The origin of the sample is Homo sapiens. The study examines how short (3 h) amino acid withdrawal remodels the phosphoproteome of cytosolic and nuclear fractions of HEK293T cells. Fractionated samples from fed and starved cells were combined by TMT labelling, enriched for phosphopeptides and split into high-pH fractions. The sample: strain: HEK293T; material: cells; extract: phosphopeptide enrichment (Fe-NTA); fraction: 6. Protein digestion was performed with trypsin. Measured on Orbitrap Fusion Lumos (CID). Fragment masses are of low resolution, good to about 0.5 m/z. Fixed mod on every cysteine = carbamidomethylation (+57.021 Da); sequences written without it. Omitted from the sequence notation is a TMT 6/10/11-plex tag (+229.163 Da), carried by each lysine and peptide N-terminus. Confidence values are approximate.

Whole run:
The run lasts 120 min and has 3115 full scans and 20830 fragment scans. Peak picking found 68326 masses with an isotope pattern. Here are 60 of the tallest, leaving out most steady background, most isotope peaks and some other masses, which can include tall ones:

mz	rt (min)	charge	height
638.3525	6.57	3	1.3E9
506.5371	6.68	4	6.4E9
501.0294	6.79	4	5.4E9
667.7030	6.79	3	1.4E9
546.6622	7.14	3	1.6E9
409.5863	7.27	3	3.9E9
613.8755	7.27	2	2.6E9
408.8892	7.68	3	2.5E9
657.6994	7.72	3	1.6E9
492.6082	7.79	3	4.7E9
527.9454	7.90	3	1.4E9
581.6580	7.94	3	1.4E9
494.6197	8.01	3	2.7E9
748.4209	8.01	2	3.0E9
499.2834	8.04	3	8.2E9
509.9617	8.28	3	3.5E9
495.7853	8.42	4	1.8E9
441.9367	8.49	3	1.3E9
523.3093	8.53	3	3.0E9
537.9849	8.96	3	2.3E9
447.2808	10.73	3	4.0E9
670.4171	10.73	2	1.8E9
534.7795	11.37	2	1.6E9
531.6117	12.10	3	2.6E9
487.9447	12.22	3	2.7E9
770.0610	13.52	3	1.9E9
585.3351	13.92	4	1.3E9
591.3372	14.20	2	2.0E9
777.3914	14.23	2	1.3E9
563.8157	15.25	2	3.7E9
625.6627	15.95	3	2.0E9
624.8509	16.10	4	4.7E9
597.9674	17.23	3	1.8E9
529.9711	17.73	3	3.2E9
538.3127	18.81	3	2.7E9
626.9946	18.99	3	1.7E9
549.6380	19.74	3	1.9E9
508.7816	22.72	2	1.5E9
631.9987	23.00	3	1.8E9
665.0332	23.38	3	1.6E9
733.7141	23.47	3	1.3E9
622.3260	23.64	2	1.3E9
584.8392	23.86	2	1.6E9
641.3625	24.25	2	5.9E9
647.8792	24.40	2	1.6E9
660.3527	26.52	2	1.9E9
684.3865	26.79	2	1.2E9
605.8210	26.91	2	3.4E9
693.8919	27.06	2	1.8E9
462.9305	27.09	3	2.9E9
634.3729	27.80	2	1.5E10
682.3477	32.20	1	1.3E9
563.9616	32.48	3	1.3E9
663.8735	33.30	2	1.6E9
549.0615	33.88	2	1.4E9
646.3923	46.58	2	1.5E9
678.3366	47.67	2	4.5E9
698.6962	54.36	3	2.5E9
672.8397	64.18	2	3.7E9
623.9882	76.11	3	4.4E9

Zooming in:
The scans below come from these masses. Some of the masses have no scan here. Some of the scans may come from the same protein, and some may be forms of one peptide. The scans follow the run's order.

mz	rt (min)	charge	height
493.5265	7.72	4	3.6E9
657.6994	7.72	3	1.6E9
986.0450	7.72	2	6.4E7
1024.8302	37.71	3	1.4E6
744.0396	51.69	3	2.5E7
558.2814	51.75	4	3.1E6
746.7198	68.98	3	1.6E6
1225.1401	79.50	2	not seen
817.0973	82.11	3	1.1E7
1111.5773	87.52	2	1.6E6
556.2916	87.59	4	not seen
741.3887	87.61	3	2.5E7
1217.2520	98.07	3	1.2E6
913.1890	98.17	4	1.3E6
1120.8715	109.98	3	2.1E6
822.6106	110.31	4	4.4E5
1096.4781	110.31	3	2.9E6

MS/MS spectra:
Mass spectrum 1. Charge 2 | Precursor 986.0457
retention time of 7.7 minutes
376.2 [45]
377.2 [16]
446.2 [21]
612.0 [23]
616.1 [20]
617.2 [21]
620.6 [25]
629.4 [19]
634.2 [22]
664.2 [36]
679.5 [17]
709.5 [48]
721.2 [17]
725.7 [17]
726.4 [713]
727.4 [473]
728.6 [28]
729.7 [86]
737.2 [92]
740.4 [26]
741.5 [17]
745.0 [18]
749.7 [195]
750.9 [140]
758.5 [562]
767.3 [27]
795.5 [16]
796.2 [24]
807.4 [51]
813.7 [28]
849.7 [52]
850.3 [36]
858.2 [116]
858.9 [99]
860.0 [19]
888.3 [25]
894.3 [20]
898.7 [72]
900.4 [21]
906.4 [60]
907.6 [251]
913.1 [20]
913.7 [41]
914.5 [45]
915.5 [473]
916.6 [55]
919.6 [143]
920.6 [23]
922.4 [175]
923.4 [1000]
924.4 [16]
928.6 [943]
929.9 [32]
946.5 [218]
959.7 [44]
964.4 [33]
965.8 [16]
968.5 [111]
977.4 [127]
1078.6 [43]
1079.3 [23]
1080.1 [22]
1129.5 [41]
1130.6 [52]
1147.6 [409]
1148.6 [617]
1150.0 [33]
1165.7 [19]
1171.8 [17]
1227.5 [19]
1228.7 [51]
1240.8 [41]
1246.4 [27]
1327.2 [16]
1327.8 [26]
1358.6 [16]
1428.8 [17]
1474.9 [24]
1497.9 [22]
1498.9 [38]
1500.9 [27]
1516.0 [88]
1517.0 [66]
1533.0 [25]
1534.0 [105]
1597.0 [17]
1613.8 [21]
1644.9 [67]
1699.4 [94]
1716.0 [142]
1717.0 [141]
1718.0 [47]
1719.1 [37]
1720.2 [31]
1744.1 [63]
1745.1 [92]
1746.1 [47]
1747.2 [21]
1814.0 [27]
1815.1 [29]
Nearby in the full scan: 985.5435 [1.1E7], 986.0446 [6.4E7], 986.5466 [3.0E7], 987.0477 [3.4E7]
Matched peaks: y1 (376.2), y1+i (377.2), b2 (446.2), y7-H3PO4²⁺ (620.6), y3 (629.4), b4 (634.2), y8-H3PO4²⁺ (664.2), y4-NH3 (709.5), y4 (726.4), b10-H3PO4²⁺ (749.7), y5-H3PO4 (795.5), precursor-H2O²⁺ (977.4), b6 (1078.6), b7-H3PO4 (1147.6), b7-NH3 (1228.7), b10-H3PO4 (1497.9)
Ranked matches:
1. ESTSSKS[+79.9663]PPRK - 90%
Source protein: General transcription factor II-I (GTF2I, P78347)

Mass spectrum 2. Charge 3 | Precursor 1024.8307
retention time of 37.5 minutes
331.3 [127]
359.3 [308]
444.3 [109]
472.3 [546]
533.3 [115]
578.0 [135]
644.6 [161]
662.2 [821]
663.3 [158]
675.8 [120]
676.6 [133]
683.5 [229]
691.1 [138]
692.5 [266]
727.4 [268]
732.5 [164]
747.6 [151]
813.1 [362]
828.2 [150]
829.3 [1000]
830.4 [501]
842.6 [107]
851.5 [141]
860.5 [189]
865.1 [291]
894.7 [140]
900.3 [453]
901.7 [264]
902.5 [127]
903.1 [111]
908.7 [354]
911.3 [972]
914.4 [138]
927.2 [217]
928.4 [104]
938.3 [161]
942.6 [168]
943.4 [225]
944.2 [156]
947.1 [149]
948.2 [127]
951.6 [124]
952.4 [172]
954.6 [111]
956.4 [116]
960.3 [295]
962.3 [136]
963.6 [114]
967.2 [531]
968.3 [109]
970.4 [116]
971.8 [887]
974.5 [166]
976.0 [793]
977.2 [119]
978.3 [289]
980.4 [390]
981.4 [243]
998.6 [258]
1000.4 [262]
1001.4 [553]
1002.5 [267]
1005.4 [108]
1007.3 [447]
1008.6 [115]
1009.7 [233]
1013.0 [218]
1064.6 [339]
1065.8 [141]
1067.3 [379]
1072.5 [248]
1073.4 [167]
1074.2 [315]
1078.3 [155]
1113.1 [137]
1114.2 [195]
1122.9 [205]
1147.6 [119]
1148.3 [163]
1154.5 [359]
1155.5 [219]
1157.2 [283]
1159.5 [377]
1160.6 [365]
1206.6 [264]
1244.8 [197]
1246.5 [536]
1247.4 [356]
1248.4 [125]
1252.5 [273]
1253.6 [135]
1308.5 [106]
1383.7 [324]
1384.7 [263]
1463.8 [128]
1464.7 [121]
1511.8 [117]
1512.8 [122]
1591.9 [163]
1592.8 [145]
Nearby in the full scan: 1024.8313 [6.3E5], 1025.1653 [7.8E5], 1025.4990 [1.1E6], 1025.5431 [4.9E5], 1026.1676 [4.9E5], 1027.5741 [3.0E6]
Matched peaks: b1 (359.3), b3 (533.3), b4 (662.2), b4+i (663.3), y14²⁺ (692.5), y16²⁺ (813.1), y8 (829.3), y8+i (830.4), b15-H3PO4²⁺ (865.1), y9 (900.3), y18²⁺ (911.3), b15²⁺ (914.4), y10 (1001.4), y10+i (1002.5), y11 (1072.5), b20²⁺ (1122.9), b10-H3PO4 (1154.5), b10-H3PO4+i (1155.5), y24-H3PO4²⁺ or y23²⁺ (1157.2), y12 (1159.5), y13 (1246.5), y13+i (1247.4), b10 (1252.5), b10+i (1253.6), y14 (1383.7), y14+i (1384.7)
Ranked matches:
1. ESSEPTGS[+79.9663]PAPVIQHSSATAPSNGLSVR - 95%
Source protein: Cyclic AMP-dependent transcription factor ATF-7 (ATF7, P17544)

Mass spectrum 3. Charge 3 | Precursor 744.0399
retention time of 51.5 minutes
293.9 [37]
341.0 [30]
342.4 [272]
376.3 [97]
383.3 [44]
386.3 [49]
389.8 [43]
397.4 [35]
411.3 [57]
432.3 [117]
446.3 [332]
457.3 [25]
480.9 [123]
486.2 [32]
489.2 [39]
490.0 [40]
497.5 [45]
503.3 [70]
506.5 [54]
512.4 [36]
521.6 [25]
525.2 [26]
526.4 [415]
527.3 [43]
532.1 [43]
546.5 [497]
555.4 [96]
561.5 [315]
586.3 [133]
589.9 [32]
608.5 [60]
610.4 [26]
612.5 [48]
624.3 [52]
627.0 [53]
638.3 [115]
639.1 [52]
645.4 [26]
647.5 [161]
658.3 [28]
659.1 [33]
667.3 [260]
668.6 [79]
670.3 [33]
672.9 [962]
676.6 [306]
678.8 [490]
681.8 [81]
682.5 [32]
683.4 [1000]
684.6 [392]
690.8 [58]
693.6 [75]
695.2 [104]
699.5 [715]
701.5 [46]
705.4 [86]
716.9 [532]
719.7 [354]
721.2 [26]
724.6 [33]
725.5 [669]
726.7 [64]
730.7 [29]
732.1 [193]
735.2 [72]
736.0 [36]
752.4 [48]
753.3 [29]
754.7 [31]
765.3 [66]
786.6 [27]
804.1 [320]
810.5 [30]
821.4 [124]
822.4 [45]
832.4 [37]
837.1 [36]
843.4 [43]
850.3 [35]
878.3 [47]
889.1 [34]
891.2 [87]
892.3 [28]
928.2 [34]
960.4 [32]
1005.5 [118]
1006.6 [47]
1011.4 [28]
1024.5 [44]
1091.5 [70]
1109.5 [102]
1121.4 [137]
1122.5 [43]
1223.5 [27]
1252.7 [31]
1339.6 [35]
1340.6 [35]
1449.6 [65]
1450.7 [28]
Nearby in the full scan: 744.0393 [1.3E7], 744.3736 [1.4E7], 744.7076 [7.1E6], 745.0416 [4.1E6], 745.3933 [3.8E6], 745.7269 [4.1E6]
Matched peaks: y4²⁺ (342.4), y1 (376.3), b1 (386.3), b6-H3PO4²⁺ (397.4), b6²⁺ (446.3), b2 (457.3), b7-H2O²⁺ (480.9), y2 (489.2), b8-H3PO4²⁺ (506.5), y8-H3PO4²⁺ (512.4), b3-H3PO4 (526.4), b3-H3PO4+i (527.3), b8-H2O²⁺ (546.5), b8²⁺ (555.4), y8²⁺ (561.5), y3 (586.3), b3 (624.3), y9²⁺ (627.0), b10-H2O²⁺ (638.3), b10²⁺ (647.5), y10²⁺ (670.3), b11-H2O²⁺ (681.8), y4 (683.4), b11²⁺ (690.8), b4 (721.2), b12-H3PO4²⁺ (725.5), y5-H3PO4 (752.4), y5-H3PO4+i (753.3), y13²⁺ (804.1), y5-H2O (832.4), y5 (850.3), b6 (891.2), b6+i (892.3), y7 (1024.5), b8 (1109.5), y8 (1121.4), y8+i (1122.5), y9 (1252.7), y10 (1339.6), y10+i (1340.6), b12-H3PO4 (1449.6), b12-H3PO4+i (1450.7)
Ranked matches:
1. RAS[+79.9663]PGLSMPSSS[+79.9663]PPIK - 90%
Source protein: Krueppel-like factor 3 (KLF3, P57682)

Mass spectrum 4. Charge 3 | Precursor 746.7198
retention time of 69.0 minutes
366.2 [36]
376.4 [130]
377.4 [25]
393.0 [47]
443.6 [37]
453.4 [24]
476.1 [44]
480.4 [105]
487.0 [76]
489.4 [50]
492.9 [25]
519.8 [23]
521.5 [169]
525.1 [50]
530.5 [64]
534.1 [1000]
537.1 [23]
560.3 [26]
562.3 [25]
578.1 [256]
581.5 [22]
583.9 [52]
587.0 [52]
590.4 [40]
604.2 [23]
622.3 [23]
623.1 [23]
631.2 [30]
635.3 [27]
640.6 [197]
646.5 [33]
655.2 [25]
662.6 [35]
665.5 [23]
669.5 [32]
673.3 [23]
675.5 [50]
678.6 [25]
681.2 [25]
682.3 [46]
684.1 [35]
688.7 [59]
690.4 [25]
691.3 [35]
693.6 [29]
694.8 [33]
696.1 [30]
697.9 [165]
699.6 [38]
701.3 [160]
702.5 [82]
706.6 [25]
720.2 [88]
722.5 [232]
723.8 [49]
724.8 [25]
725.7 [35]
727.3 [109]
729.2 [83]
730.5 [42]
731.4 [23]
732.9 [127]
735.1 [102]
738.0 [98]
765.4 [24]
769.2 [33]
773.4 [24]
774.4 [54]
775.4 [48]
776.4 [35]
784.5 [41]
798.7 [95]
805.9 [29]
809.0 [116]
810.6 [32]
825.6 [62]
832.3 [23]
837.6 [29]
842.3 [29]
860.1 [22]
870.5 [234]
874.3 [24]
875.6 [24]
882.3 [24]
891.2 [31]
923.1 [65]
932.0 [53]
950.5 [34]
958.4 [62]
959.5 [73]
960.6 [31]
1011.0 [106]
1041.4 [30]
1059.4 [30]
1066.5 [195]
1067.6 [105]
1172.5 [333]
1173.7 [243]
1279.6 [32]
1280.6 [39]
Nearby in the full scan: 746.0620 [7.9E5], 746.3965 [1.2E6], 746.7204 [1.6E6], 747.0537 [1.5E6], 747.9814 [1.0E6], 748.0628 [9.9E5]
Matched peaks: y1 (376.4), y1+i (377.4), y2 (489.4), b9-H2O²⁺ (521.5), y7²⁺ (534.1), y4 (701.3), y4+i (702.5), b13-H3PO4²⁺ (720.2), y5-H3PO4 (784.5), b14-H2O²⁺ (809.0), b9 (1059.4), y7 (1066.5), y7+i (1067.6), b10 (1172.5), b10+i (1173.7)
Ranked matches:
1. AAAGPLDM[+15.9949]SLPST[+79.9663]PDIK - 90%
2. AAAGPLDM[+15.9949]SLPS[+79.9663]TPDIK - 5%
Positional isomers that this scan does not fully resolve.
Source protein: Cyclic AMP-dependent transcription factor ATF-7 (ATF7, P17544)

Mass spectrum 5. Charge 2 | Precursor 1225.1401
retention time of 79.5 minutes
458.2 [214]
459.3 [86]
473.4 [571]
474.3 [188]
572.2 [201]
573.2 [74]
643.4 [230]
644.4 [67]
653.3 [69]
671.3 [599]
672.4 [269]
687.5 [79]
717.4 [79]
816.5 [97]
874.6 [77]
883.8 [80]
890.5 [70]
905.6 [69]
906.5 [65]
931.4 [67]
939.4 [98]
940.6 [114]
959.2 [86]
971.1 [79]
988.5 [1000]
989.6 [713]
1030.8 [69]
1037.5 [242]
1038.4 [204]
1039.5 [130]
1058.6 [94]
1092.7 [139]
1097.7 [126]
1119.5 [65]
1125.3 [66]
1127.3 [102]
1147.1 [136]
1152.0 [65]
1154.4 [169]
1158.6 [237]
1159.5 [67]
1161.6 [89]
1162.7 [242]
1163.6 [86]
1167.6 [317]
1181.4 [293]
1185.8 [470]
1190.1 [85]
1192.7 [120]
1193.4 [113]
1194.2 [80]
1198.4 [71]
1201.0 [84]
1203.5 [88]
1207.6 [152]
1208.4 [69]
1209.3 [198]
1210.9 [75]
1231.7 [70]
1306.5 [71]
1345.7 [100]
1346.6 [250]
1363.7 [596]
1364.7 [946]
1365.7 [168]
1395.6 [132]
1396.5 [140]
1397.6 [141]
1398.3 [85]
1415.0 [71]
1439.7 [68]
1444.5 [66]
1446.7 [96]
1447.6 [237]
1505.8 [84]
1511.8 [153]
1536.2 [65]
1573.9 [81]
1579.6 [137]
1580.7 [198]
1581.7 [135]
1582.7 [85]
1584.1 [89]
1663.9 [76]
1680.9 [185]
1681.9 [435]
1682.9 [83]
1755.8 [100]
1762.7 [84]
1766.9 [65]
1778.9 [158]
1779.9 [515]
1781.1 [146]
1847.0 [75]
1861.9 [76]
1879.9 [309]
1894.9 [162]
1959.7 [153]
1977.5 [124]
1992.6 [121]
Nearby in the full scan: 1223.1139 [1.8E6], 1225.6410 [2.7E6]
Matched peaks: b2 (458.2), b2+i (459.3), y2 (473.4), y2+i (474.3), b3 (572.2), b3+i (573.2), a4 (643.4), b4-H2O (653.3), b4 (671.3), b4+i (672.4), y4 (687.5), y5 (816.5), b6 (905.6), y14²⁺ (939.4), b7-H3PO4 or b16-H3PO4²⁺ (988.5), b16²⁺ (1037.5), a7 (1058.6), y7 (1092.7), y8-H2O (1161.6), y10-H2O (1345.7), y10-NH3 (1346.6), y10 (1363.7), y11-H3PO4 (1446.7), y12-H2O (1663.9), y13-H3PO4 (1680.9), y12 (1681.9), y12+i (1682.9), b13 (1762.7), y13 (1778.9), y14-H3PO4 (1779.9), y14-H3PO4+i (1781.1), b15-NH3 (1959.7)
Ranked matches:
1. LDNVPHT[+79.9663]PSSYIETLPK - 99%
Source protein: Nucleosome assembly protein 1-like 4 (NAP1L4, Q99733)

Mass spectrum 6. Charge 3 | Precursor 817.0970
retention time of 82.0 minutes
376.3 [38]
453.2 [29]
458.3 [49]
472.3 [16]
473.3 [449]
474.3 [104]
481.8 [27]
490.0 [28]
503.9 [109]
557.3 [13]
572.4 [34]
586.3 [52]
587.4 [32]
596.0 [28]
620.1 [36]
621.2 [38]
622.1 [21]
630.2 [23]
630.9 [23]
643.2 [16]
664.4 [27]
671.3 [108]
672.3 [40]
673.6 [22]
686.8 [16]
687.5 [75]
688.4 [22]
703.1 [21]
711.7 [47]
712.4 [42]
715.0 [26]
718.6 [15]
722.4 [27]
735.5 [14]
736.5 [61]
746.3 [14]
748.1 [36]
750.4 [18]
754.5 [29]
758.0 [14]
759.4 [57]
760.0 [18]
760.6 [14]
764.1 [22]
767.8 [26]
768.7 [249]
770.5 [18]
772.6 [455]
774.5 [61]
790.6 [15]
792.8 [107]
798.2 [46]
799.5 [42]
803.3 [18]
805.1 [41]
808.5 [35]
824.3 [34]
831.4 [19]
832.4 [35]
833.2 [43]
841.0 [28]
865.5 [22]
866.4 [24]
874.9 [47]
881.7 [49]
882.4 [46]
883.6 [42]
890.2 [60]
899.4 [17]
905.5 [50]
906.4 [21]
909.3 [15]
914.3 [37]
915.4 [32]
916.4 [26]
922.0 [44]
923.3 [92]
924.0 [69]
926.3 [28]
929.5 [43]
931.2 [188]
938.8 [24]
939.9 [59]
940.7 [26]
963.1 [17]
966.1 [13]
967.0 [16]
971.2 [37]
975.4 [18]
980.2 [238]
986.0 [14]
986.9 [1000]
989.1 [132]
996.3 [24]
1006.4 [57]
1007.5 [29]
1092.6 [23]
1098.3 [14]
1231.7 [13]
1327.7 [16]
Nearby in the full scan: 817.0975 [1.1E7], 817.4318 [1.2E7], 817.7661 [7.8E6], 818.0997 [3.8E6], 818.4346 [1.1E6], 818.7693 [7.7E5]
Matched peaks: y1 (376.3), b2 (458.3), y2 (473.3), y2+i (474.3), b7²⁺ (503.9), b3 (572.4), y3 (586.3), b4 (671.3), b4+i (672.3), y4 (687.5), y4+i (688.4), y10²⁺ (722.4), b12-H3PO4²⁺ (768.7), y11²⁺ (772.6), y12-H3PO4²⁺ (792.8), y13-H3PO4²⁺ (841.0), b6 (905.5), b6+i (906.4), b14-H2O²⁺ (923.3), y6 (929.5), y14-NH3²⁺ (931.2), b15-H2O²⁺ (980.2), b15²⁺ (989.1), y7 (1092.6)
Ranked matches:
1. LDNVPHTPSS[+79.9663]YIETLPK - 50%
2. LDNVPHTPS[+79.9663]SYIETLPK - 45%
Positional isomers that this scan does not fully resolve.
Source protein: Nucleosome assembly protein 1-like 4 (NAP1L4, Q99733)

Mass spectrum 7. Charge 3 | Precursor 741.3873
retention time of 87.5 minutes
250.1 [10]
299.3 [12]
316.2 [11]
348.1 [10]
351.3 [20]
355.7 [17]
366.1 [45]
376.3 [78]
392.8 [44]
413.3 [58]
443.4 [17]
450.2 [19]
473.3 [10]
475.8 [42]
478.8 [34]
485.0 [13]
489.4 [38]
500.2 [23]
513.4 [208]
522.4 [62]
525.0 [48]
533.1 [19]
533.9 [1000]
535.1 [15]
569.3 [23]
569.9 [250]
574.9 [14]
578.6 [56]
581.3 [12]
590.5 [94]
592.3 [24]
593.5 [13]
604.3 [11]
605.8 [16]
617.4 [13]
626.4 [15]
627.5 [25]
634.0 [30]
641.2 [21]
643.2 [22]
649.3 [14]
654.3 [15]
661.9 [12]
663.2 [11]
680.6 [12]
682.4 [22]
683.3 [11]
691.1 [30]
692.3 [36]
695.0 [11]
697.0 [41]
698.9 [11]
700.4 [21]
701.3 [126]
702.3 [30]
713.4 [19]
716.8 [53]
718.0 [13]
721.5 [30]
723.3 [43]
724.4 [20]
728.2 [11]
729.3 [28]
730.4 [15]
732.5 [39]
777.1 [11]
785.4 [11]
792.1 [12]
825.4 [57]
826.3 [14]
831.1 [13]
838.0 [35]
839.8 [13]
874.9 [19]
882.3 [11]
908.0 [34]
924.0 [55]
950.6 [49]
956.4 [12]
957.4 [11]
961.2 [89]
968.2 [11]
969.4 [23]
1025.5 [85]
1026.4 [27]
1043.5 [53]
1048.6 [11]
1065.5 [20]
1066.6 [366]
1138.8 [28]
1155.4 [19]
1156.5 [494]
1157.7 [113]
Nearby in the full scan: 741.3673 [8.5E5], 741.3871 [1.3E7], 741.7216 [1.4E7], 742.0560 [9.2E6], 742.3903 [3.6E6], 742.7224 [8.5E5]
Relative to scan 4, this peptide measures about 16.00 Da lighter. Shared peaks include that scan's y1, y2, y4, y7 and y7²⁺. Moved by the same mass: that scan's b9 to 1043.5, b10 to 1156.5.
Matched peaks: y1 (376.3), y5-H3PO4²⁺ (392.8), b8²⁺ (478.8), y2 (489.4), b4 (500.2), b9-H2O²⁺ (513.4), b9²⁺ (522.4), y7²⁺ (533.9), b10-H2O²⁺ (569.9), y8²⁺ (590.5), a6 (682.4), b6-H2O (692.3), y4 (701.3), y4+i (702.3), b7 (825.4), b7+i (826.3), b16²⁺ (924.0), y16²⁺ (961.2), y6 (969.4), b9-H2O (1025.5), b9-H2O+i (1026.4), b9 (1043.5), y7 (1066.6), b10 (1156.5)
Ranked matches:
1. AAAGPLDMSLPST[+79.9663]PDIK - 90%
2. AAAGPLDMSLPS[+79.9663]TPDIK - 5%
Positional isomers that this scan does not fully resolve.
Source protein: Cyclic AMP-dependent transcription factor ATF-7 (ATF7, P17544)

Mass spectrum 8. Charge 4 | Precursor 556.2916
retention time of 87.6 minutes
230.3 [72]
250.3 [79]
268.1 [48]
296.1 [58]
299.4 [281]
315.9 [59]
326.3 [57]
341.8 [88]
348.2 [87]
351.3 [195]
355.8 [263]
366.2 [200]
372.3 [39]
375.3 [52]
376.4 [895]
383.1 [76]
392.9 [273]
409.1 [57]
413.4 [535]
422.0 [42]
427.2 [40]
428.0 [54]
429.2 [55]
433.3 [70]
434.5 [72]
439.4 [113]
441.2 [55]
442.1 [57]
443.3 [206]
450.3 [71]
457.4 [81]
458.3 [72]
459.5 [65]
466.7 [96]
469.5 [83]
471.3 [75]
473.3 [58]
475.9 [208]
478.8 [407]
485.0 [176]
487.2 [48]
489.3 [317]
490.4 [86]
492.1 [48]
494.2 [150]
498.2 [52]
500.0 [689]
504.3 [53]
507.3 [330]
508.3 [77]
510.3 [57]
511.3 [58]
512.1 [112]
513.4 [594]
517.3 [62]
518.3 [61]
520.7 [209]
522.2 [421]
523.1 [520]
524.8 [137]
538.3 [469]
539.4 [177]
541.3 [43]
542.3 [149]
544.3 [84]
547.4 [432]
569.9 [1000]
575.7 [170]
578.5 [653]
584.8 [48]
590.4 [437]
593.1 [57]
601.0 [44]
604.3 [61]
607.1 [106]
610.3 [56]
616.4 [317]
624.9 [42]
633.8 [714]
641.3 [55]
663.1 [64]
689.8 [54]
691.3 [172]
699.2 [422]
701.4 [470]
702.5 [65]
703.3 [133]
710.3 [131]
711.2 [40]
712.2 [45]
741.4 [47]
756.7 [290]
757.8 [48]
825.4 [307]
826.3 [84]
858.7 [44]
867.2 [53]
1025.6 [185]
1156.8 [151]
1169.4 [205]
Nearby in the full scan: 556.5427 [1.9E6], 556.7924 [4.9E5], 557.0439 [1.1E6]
The same neutral mass as scan 7, in a different charge state and at about the same time. Shared peaks include that scan's b7, b8²⁺, b9²⁺, y1, y2, y4 and y8²⁺.
Matched peaks: b5²⁺ (299.4), y4²⁺ (351.3), b6²⁺ (355.8), b2 (372.3), y1 (376.4), y5-H3PO4²⁺ (392.9), b3 (443.3), b8²⁺ (478.8), y2 (489.3), y2+i (490.4), b9-H2O²⁺ (513.4), b9²⁺ (522.2), y8-H3PO4²⁺ (541.3), b10-H2O²⁺ (569.9), y9-H3PO4²⁺ (584.8), y8²⁺ (590.4), y3 (604.3), y9²⁺ (633.8), y10²⁺ (699.2), y4 (701.4), y4+i (702.5), b6 (710.3), b6+i (711.2), y11²⁺ (756.7), b7 (825.4), b7+i (826.3)
Ranked matches:
1. AAAGPLDMSLPST[+79.9663]PDIK - 80%
2. AAAGPLDMSLPS[+79.9663]TPDIK - 20%
Positional isomers that this scan does not fully resolve.
Source protein: Cyclic AMP-dependent transcription factor ATF-7 (ATF7, P17544)

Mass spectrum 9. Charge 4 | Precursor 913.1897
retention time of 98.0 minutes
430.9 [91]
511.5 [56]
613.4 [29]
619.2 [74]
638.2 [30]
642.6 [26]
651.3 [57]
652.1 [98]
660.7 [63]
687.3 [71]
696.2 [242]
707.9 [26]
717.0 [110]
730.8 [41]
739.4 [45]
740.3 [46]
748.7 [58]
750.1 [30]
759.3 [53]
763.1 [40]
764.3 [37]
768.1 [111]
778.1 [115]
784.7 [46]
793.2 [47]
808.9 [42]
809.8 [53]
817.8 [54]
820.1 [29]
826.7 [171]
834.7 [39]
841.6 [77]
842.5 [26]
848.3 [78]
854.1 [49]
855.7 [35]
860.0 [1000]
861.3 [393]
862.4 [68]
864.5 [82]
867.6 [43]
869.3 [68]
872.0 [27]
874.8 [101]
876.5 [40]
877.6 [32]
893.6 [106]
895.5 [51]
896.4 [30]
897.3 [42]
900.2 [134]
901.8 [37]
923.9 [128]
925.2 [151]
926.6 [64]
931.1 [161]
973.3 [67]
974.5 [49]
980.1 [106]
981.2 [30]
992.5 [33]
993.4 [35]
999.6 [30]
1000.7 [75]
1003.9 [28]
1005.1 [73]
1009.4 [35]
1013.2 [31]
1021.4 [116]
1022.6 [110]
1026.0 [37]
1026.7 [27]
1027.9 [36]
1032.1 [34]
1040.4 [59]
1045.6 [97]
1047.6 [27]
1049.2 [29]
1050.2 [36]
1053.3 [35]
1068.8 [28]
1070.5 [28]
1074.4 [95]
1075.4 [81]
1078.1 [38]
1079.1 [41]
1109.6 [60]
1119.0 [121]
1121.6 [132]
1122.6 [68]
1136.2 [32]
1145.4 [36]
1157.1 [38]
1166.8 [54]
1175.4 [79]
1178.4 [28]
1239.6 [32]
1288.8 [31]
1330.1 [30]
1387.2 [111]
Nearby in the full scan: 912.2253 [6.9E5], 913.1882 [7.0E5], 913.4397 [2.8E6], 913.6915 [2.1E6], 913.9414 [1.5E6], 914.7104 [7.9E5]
Matched peaks: y7²⁺ (430.9), y6 (763.1), y7 (860.0), y8 (973.3), b7 (1021.4), y9 (1074.4), y9+i (1075.4), b19²⁺ (1119.0), y20²⁺ (1121.6)
Ranked matches:
1. INSS[+79.9663]PNVNTTASGVEDLNIIQVTIPDDDNER - 75%
2. INS[+79.9663]SPNVNTTASGVEDLNIIQVTIPDDDNER - 20%
Positional isomers that this scan does not fully resolve.
Source protein: General transcription factor II-I (GTF2I, P78347)

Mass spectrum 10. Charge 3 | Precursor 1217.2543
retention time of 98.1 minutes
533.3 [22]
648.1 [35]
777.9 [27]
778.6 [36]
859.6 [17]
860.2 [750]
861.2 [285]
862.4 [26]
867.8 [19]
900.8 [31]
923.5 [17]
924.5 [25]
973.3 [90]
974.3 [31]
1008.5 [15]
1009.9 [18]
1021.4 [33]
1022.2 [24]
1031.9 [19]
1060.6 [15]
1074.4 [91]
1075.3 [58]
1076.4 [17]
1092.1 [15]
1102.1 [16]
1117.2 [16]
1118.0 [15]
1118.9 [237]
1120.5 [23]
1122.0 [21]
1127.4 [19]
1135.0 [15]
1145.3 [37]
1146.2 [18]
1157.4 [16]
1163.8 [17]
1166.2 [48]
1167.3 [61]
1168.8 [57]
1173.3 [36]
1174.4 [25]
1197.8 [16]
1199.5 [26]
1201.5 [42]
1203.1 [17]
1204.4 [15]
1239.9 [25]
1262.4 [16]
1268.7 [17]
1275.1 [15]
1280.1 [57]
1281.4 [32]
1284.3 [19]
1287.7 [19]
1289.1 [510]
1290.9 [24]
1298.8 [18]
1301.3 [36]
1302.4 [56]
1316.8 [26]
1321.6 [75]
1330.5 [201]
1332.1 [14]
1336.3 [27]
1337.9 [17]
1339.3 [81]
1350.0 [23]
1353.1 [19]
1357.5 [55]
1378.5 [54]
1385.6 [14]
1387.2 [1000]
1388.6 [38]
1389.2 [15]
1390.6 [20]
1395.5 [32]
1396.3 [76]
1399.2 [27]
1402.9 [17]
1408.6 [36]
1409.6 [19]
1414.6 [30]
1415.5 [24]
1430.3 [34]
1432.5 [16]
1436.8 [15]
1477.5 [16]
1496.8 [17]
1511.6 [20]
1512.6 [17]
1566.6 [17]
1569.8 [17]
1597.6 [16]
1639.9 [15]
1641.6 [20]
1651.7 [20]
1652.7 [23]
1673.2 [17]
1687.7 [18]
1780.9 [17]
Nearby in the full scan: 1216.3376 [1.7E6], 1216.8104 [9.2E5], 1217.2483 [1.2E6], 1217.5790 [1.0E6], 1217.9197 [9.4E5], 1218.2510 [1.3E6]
Matched peaks: y4 (533.3), y5 (648.1), y7 (860.2), y7+i (861.2), y8 (973.3), y8+i (974.3), b7 (1021.4), b7+i (1022.2), y9 (1074.4), y9+i (1075.3), b19²⁺ (1118.9), b22²⁺ (1289.1), b23-H2O²⁺ or b23-NH3²⁺ (1330.5), b23²⁺ (1339.3), b11 (1408.6), b11+i (1409.6), y12 (1414.6), y12+i (1415.5), b14 (1651.7), b14+i (1652.7)
Ranked matches:
1. INSS[+79.9663]PNVNTTASGVEDLNIIQVTIPDDDNER - 75%
2. INS[+79.9663]SPNVNTTASGVEDLNIIQVTIPDDDNER - 20%
Positional isomers that this scan does not fully resolve.
Source protein: General transcription factor II-I (GTF2I, P78347)

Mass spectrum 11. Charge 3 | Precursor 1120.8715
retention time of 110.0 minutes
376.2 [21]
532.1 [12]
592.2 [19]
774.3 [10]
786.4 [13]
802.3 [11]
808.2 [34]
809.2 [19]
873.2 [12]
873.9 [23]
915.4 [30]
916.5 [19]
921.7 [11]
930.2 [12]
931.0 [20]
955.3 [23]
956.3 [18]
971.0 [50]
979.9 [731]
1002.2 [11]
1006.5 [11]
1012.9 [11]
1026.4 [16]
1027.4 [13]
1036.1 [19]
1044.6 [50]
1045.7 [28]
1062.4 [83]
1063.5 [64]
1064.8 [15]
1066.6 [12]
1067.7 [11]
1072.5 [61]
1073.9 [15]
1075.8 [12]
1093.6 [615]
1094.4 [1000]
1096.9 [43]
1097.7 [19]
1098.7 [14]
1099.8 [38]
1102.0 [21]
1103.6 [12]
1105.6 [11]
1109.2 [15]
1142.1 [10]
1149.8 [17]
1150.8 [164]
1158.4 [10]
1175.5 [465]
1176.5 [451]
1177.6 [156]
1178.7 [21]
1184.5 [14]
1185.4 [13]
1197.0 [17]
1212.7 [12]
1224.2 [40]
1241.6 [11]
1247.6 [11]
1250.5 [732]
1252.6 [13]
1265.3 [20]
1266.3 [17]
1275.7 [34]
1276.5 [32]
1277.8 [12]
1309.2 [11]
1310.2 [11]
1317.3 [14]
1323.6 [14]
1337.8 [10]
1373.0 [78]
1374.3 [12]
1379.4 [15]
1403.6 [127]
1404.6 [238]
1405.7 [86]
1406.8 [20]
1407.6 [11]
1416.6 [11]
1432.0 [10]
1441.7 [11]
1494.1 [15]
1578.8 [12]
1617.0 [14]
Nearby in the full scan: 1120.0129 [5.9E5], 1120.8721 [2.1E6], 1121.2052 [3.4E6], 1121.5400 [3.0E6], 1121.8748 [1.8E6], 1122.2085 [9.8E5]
Matched peaks: y1 (376.2), y14²⁺ (873.9), b6 (915.4), b6+i (916.5), y6 (955.3), y16²⁺ (979.9), b7 (1062.4), b7+i (1063.5), y18²⁺ (1093.6), b8 (1175.5), b10 (1403.6)
Ranked matches:
1. ELENAEFIPMPDS[+79.9663]PSPLSAAFSESEK - 75%
2. ELENAEFIPMPDSPS[+79.9663]PLSAAFSESEK - 25%
Positional isomers that this scan does not fully resolve.
Source protein: Serine/threonine-protein kinase Nek9 (NEK9, Q8TD19)

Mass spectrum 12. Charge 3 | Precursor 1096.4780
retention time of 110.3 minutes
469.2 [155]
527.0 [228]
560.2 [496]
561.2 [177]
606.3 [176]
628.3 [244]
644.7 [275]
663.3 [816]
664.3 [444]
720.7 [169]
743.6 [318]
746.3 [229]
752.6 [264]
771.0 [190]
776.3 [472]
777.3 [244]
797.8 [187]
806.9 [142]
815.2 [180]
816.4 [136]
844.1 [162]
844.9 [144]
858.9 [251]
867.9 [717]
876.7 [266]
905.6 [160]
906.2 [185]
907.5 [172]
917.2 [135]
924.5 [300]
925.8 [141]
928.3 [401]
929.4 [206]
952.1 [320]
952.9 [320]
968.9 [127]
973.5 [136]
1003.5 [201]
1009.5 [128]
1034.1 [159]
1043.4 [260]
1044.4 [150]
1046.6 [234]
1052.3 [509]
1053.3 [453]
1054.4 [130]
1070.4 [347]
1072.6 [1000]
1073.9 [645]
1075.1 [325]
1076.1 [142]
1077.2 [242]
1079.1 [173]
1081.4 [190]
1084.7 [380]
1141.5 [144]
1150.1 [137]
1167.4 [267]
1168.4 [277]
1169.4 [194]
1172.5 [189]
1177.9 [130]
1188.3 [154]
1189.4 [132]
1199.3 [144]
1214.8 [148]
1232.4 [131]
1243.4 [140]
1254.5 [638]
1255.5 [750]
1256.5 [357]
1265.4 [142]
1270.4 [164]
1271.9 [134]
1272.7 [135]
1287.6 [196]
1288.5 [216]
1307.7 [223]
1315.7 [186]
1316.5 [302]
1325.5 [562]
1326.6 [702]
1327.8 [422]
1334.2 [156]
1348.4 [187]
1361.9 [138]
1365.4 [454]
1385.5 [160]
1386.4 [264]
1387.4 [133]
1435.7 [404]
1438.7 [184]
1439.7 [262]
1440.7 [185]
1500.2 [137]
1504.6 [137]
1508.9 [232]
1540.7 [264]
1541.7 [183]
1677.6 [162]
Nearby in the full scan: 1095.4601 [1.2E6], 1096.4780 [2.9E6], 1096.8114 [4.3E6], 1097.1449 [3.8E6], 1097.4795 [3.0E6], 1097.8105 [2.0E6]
Matched peaks: y3 (469.2), b4 (560.2), b4+i (561.2), y4 (606.3), y5 (663.3), y5+i (664.3), b6 (746.3), y6 (776.3), y6+i (777.3), y14²⁺ (844.1), b15²⁺ (925.8), b8-H3PO4 (928.3), b8-H3PO4+i (929.4), y16²⁺ (952.1), y17²⁺ (1009.5), b9-H3PO4 (1043.4), b9-H3PO4+i (1044.4), y18²⁺ (1073.9), b9 (1141.5), y9 (1167.4), b10-H3PO4 (1172.5), y10 (1254.5), b10 (1270.4), y21²⁺ (1271.9), b11-H3PO4 or y22-H3PO4²⁺ (1287.6), y23-H3PO4²⁺ (1315.7), y11 (1325.5), b11 (1385.5), y12 (1438.7)
Ranked matches:
1. ASGDGES[+79.9663]LDEDSEFTLASDFEIGHFFR - 98%
Source protein: Nucleosome assembly protein 1-like 4 (NAP1L4, Q99733)

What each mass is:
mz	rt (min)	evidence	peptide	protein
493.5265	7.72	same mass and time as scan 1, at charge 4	ESTSSKS[+79.9663]PPRK	GTF2I
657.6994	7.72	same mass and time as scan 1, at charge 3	ESTSSKS[+79.9663]PPRK	GTF2I
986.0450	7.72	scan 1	ESTSSKS[+79.9663]PPRK	GTF2I
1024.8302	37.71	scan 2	ESSEPTGS[+79.9663]PAPVIQHSSATAPSNGLSVR	ATF7
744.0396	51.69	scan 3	RAS[+79.9663]PGLSMPSSS[+79.9663]PPIK	KLF3
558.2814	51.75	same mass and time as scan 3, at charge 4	RAS[+79.9663]PGLSMPSSS[+79.9663]PPIK	KLF3
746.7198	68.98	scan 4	AAAGPLDM[+15.9949]SLPST[+79.9663]PDIK (site uncertain)	ATF7
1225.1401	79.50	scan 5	LDNVPHT[+79.9663]PSSYIETLPK	NAP1L4
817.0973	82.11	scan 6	LDNVPHTPSS[+79.9663]YIETLPK (site uncertain)	NAP1L4
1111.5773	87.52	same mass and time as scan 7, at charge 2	AAAGPLDMSLPST[+79.9663]PDIK (site uncertain)	ATF7
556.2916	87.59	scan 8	AAAGPLDMSLPST[+79.9663]PDIK (site uncertain)	ATF7
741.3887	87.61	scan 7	AAAGPLDMSLPST[+79.9663]PDIK (site uncertain)	ATF7
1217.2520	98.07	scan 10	INSS[+79.9663]PNVNTTASGVEDLNIIQVTIPDDDNER (site uncertain)	GTF2I
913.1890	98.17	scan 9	INSS[+79.9663]PNVNTTASGVEDLNIIQVTIPDDDNER (site uncertain)	GTF2I
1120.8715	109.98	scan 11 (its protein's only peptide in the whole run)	ELENAEFIPMPDS[+79.9663]PSPLSAAFSESEK (site uncertain)	NEK9 (rests on one peptide)
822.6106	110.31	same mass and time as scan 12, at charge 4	ASGDGES[+79.9663]LDEDSEFTLASDFEIGHFFR	NAP1L4
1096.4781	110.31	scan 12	ASGDGES[+79.9663]LDEDSEFTLASDFEIGHFFR	NAP1L4

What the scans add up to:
- Scans 1, 9 and 10: 2 peptides of General transcription factor II-I (GTF2I, P78347). These scans cover residues 817-858 of its 998 residues.
- Scans 2, 4, 7 and 8: 2 peptides of Cyclic AMP-dependent transcription factor ATF-7 (ATF7, P17544). These scans cover residues 89-105 and 416-443 of its 483 residues.
- Scans 5, 6 and 12: 2 peptides of Nucleosome assembly protein 1-like 4 (NAP1L4, Q99733). These scans cover residues 45-61 and 298-324 of its 375 residues.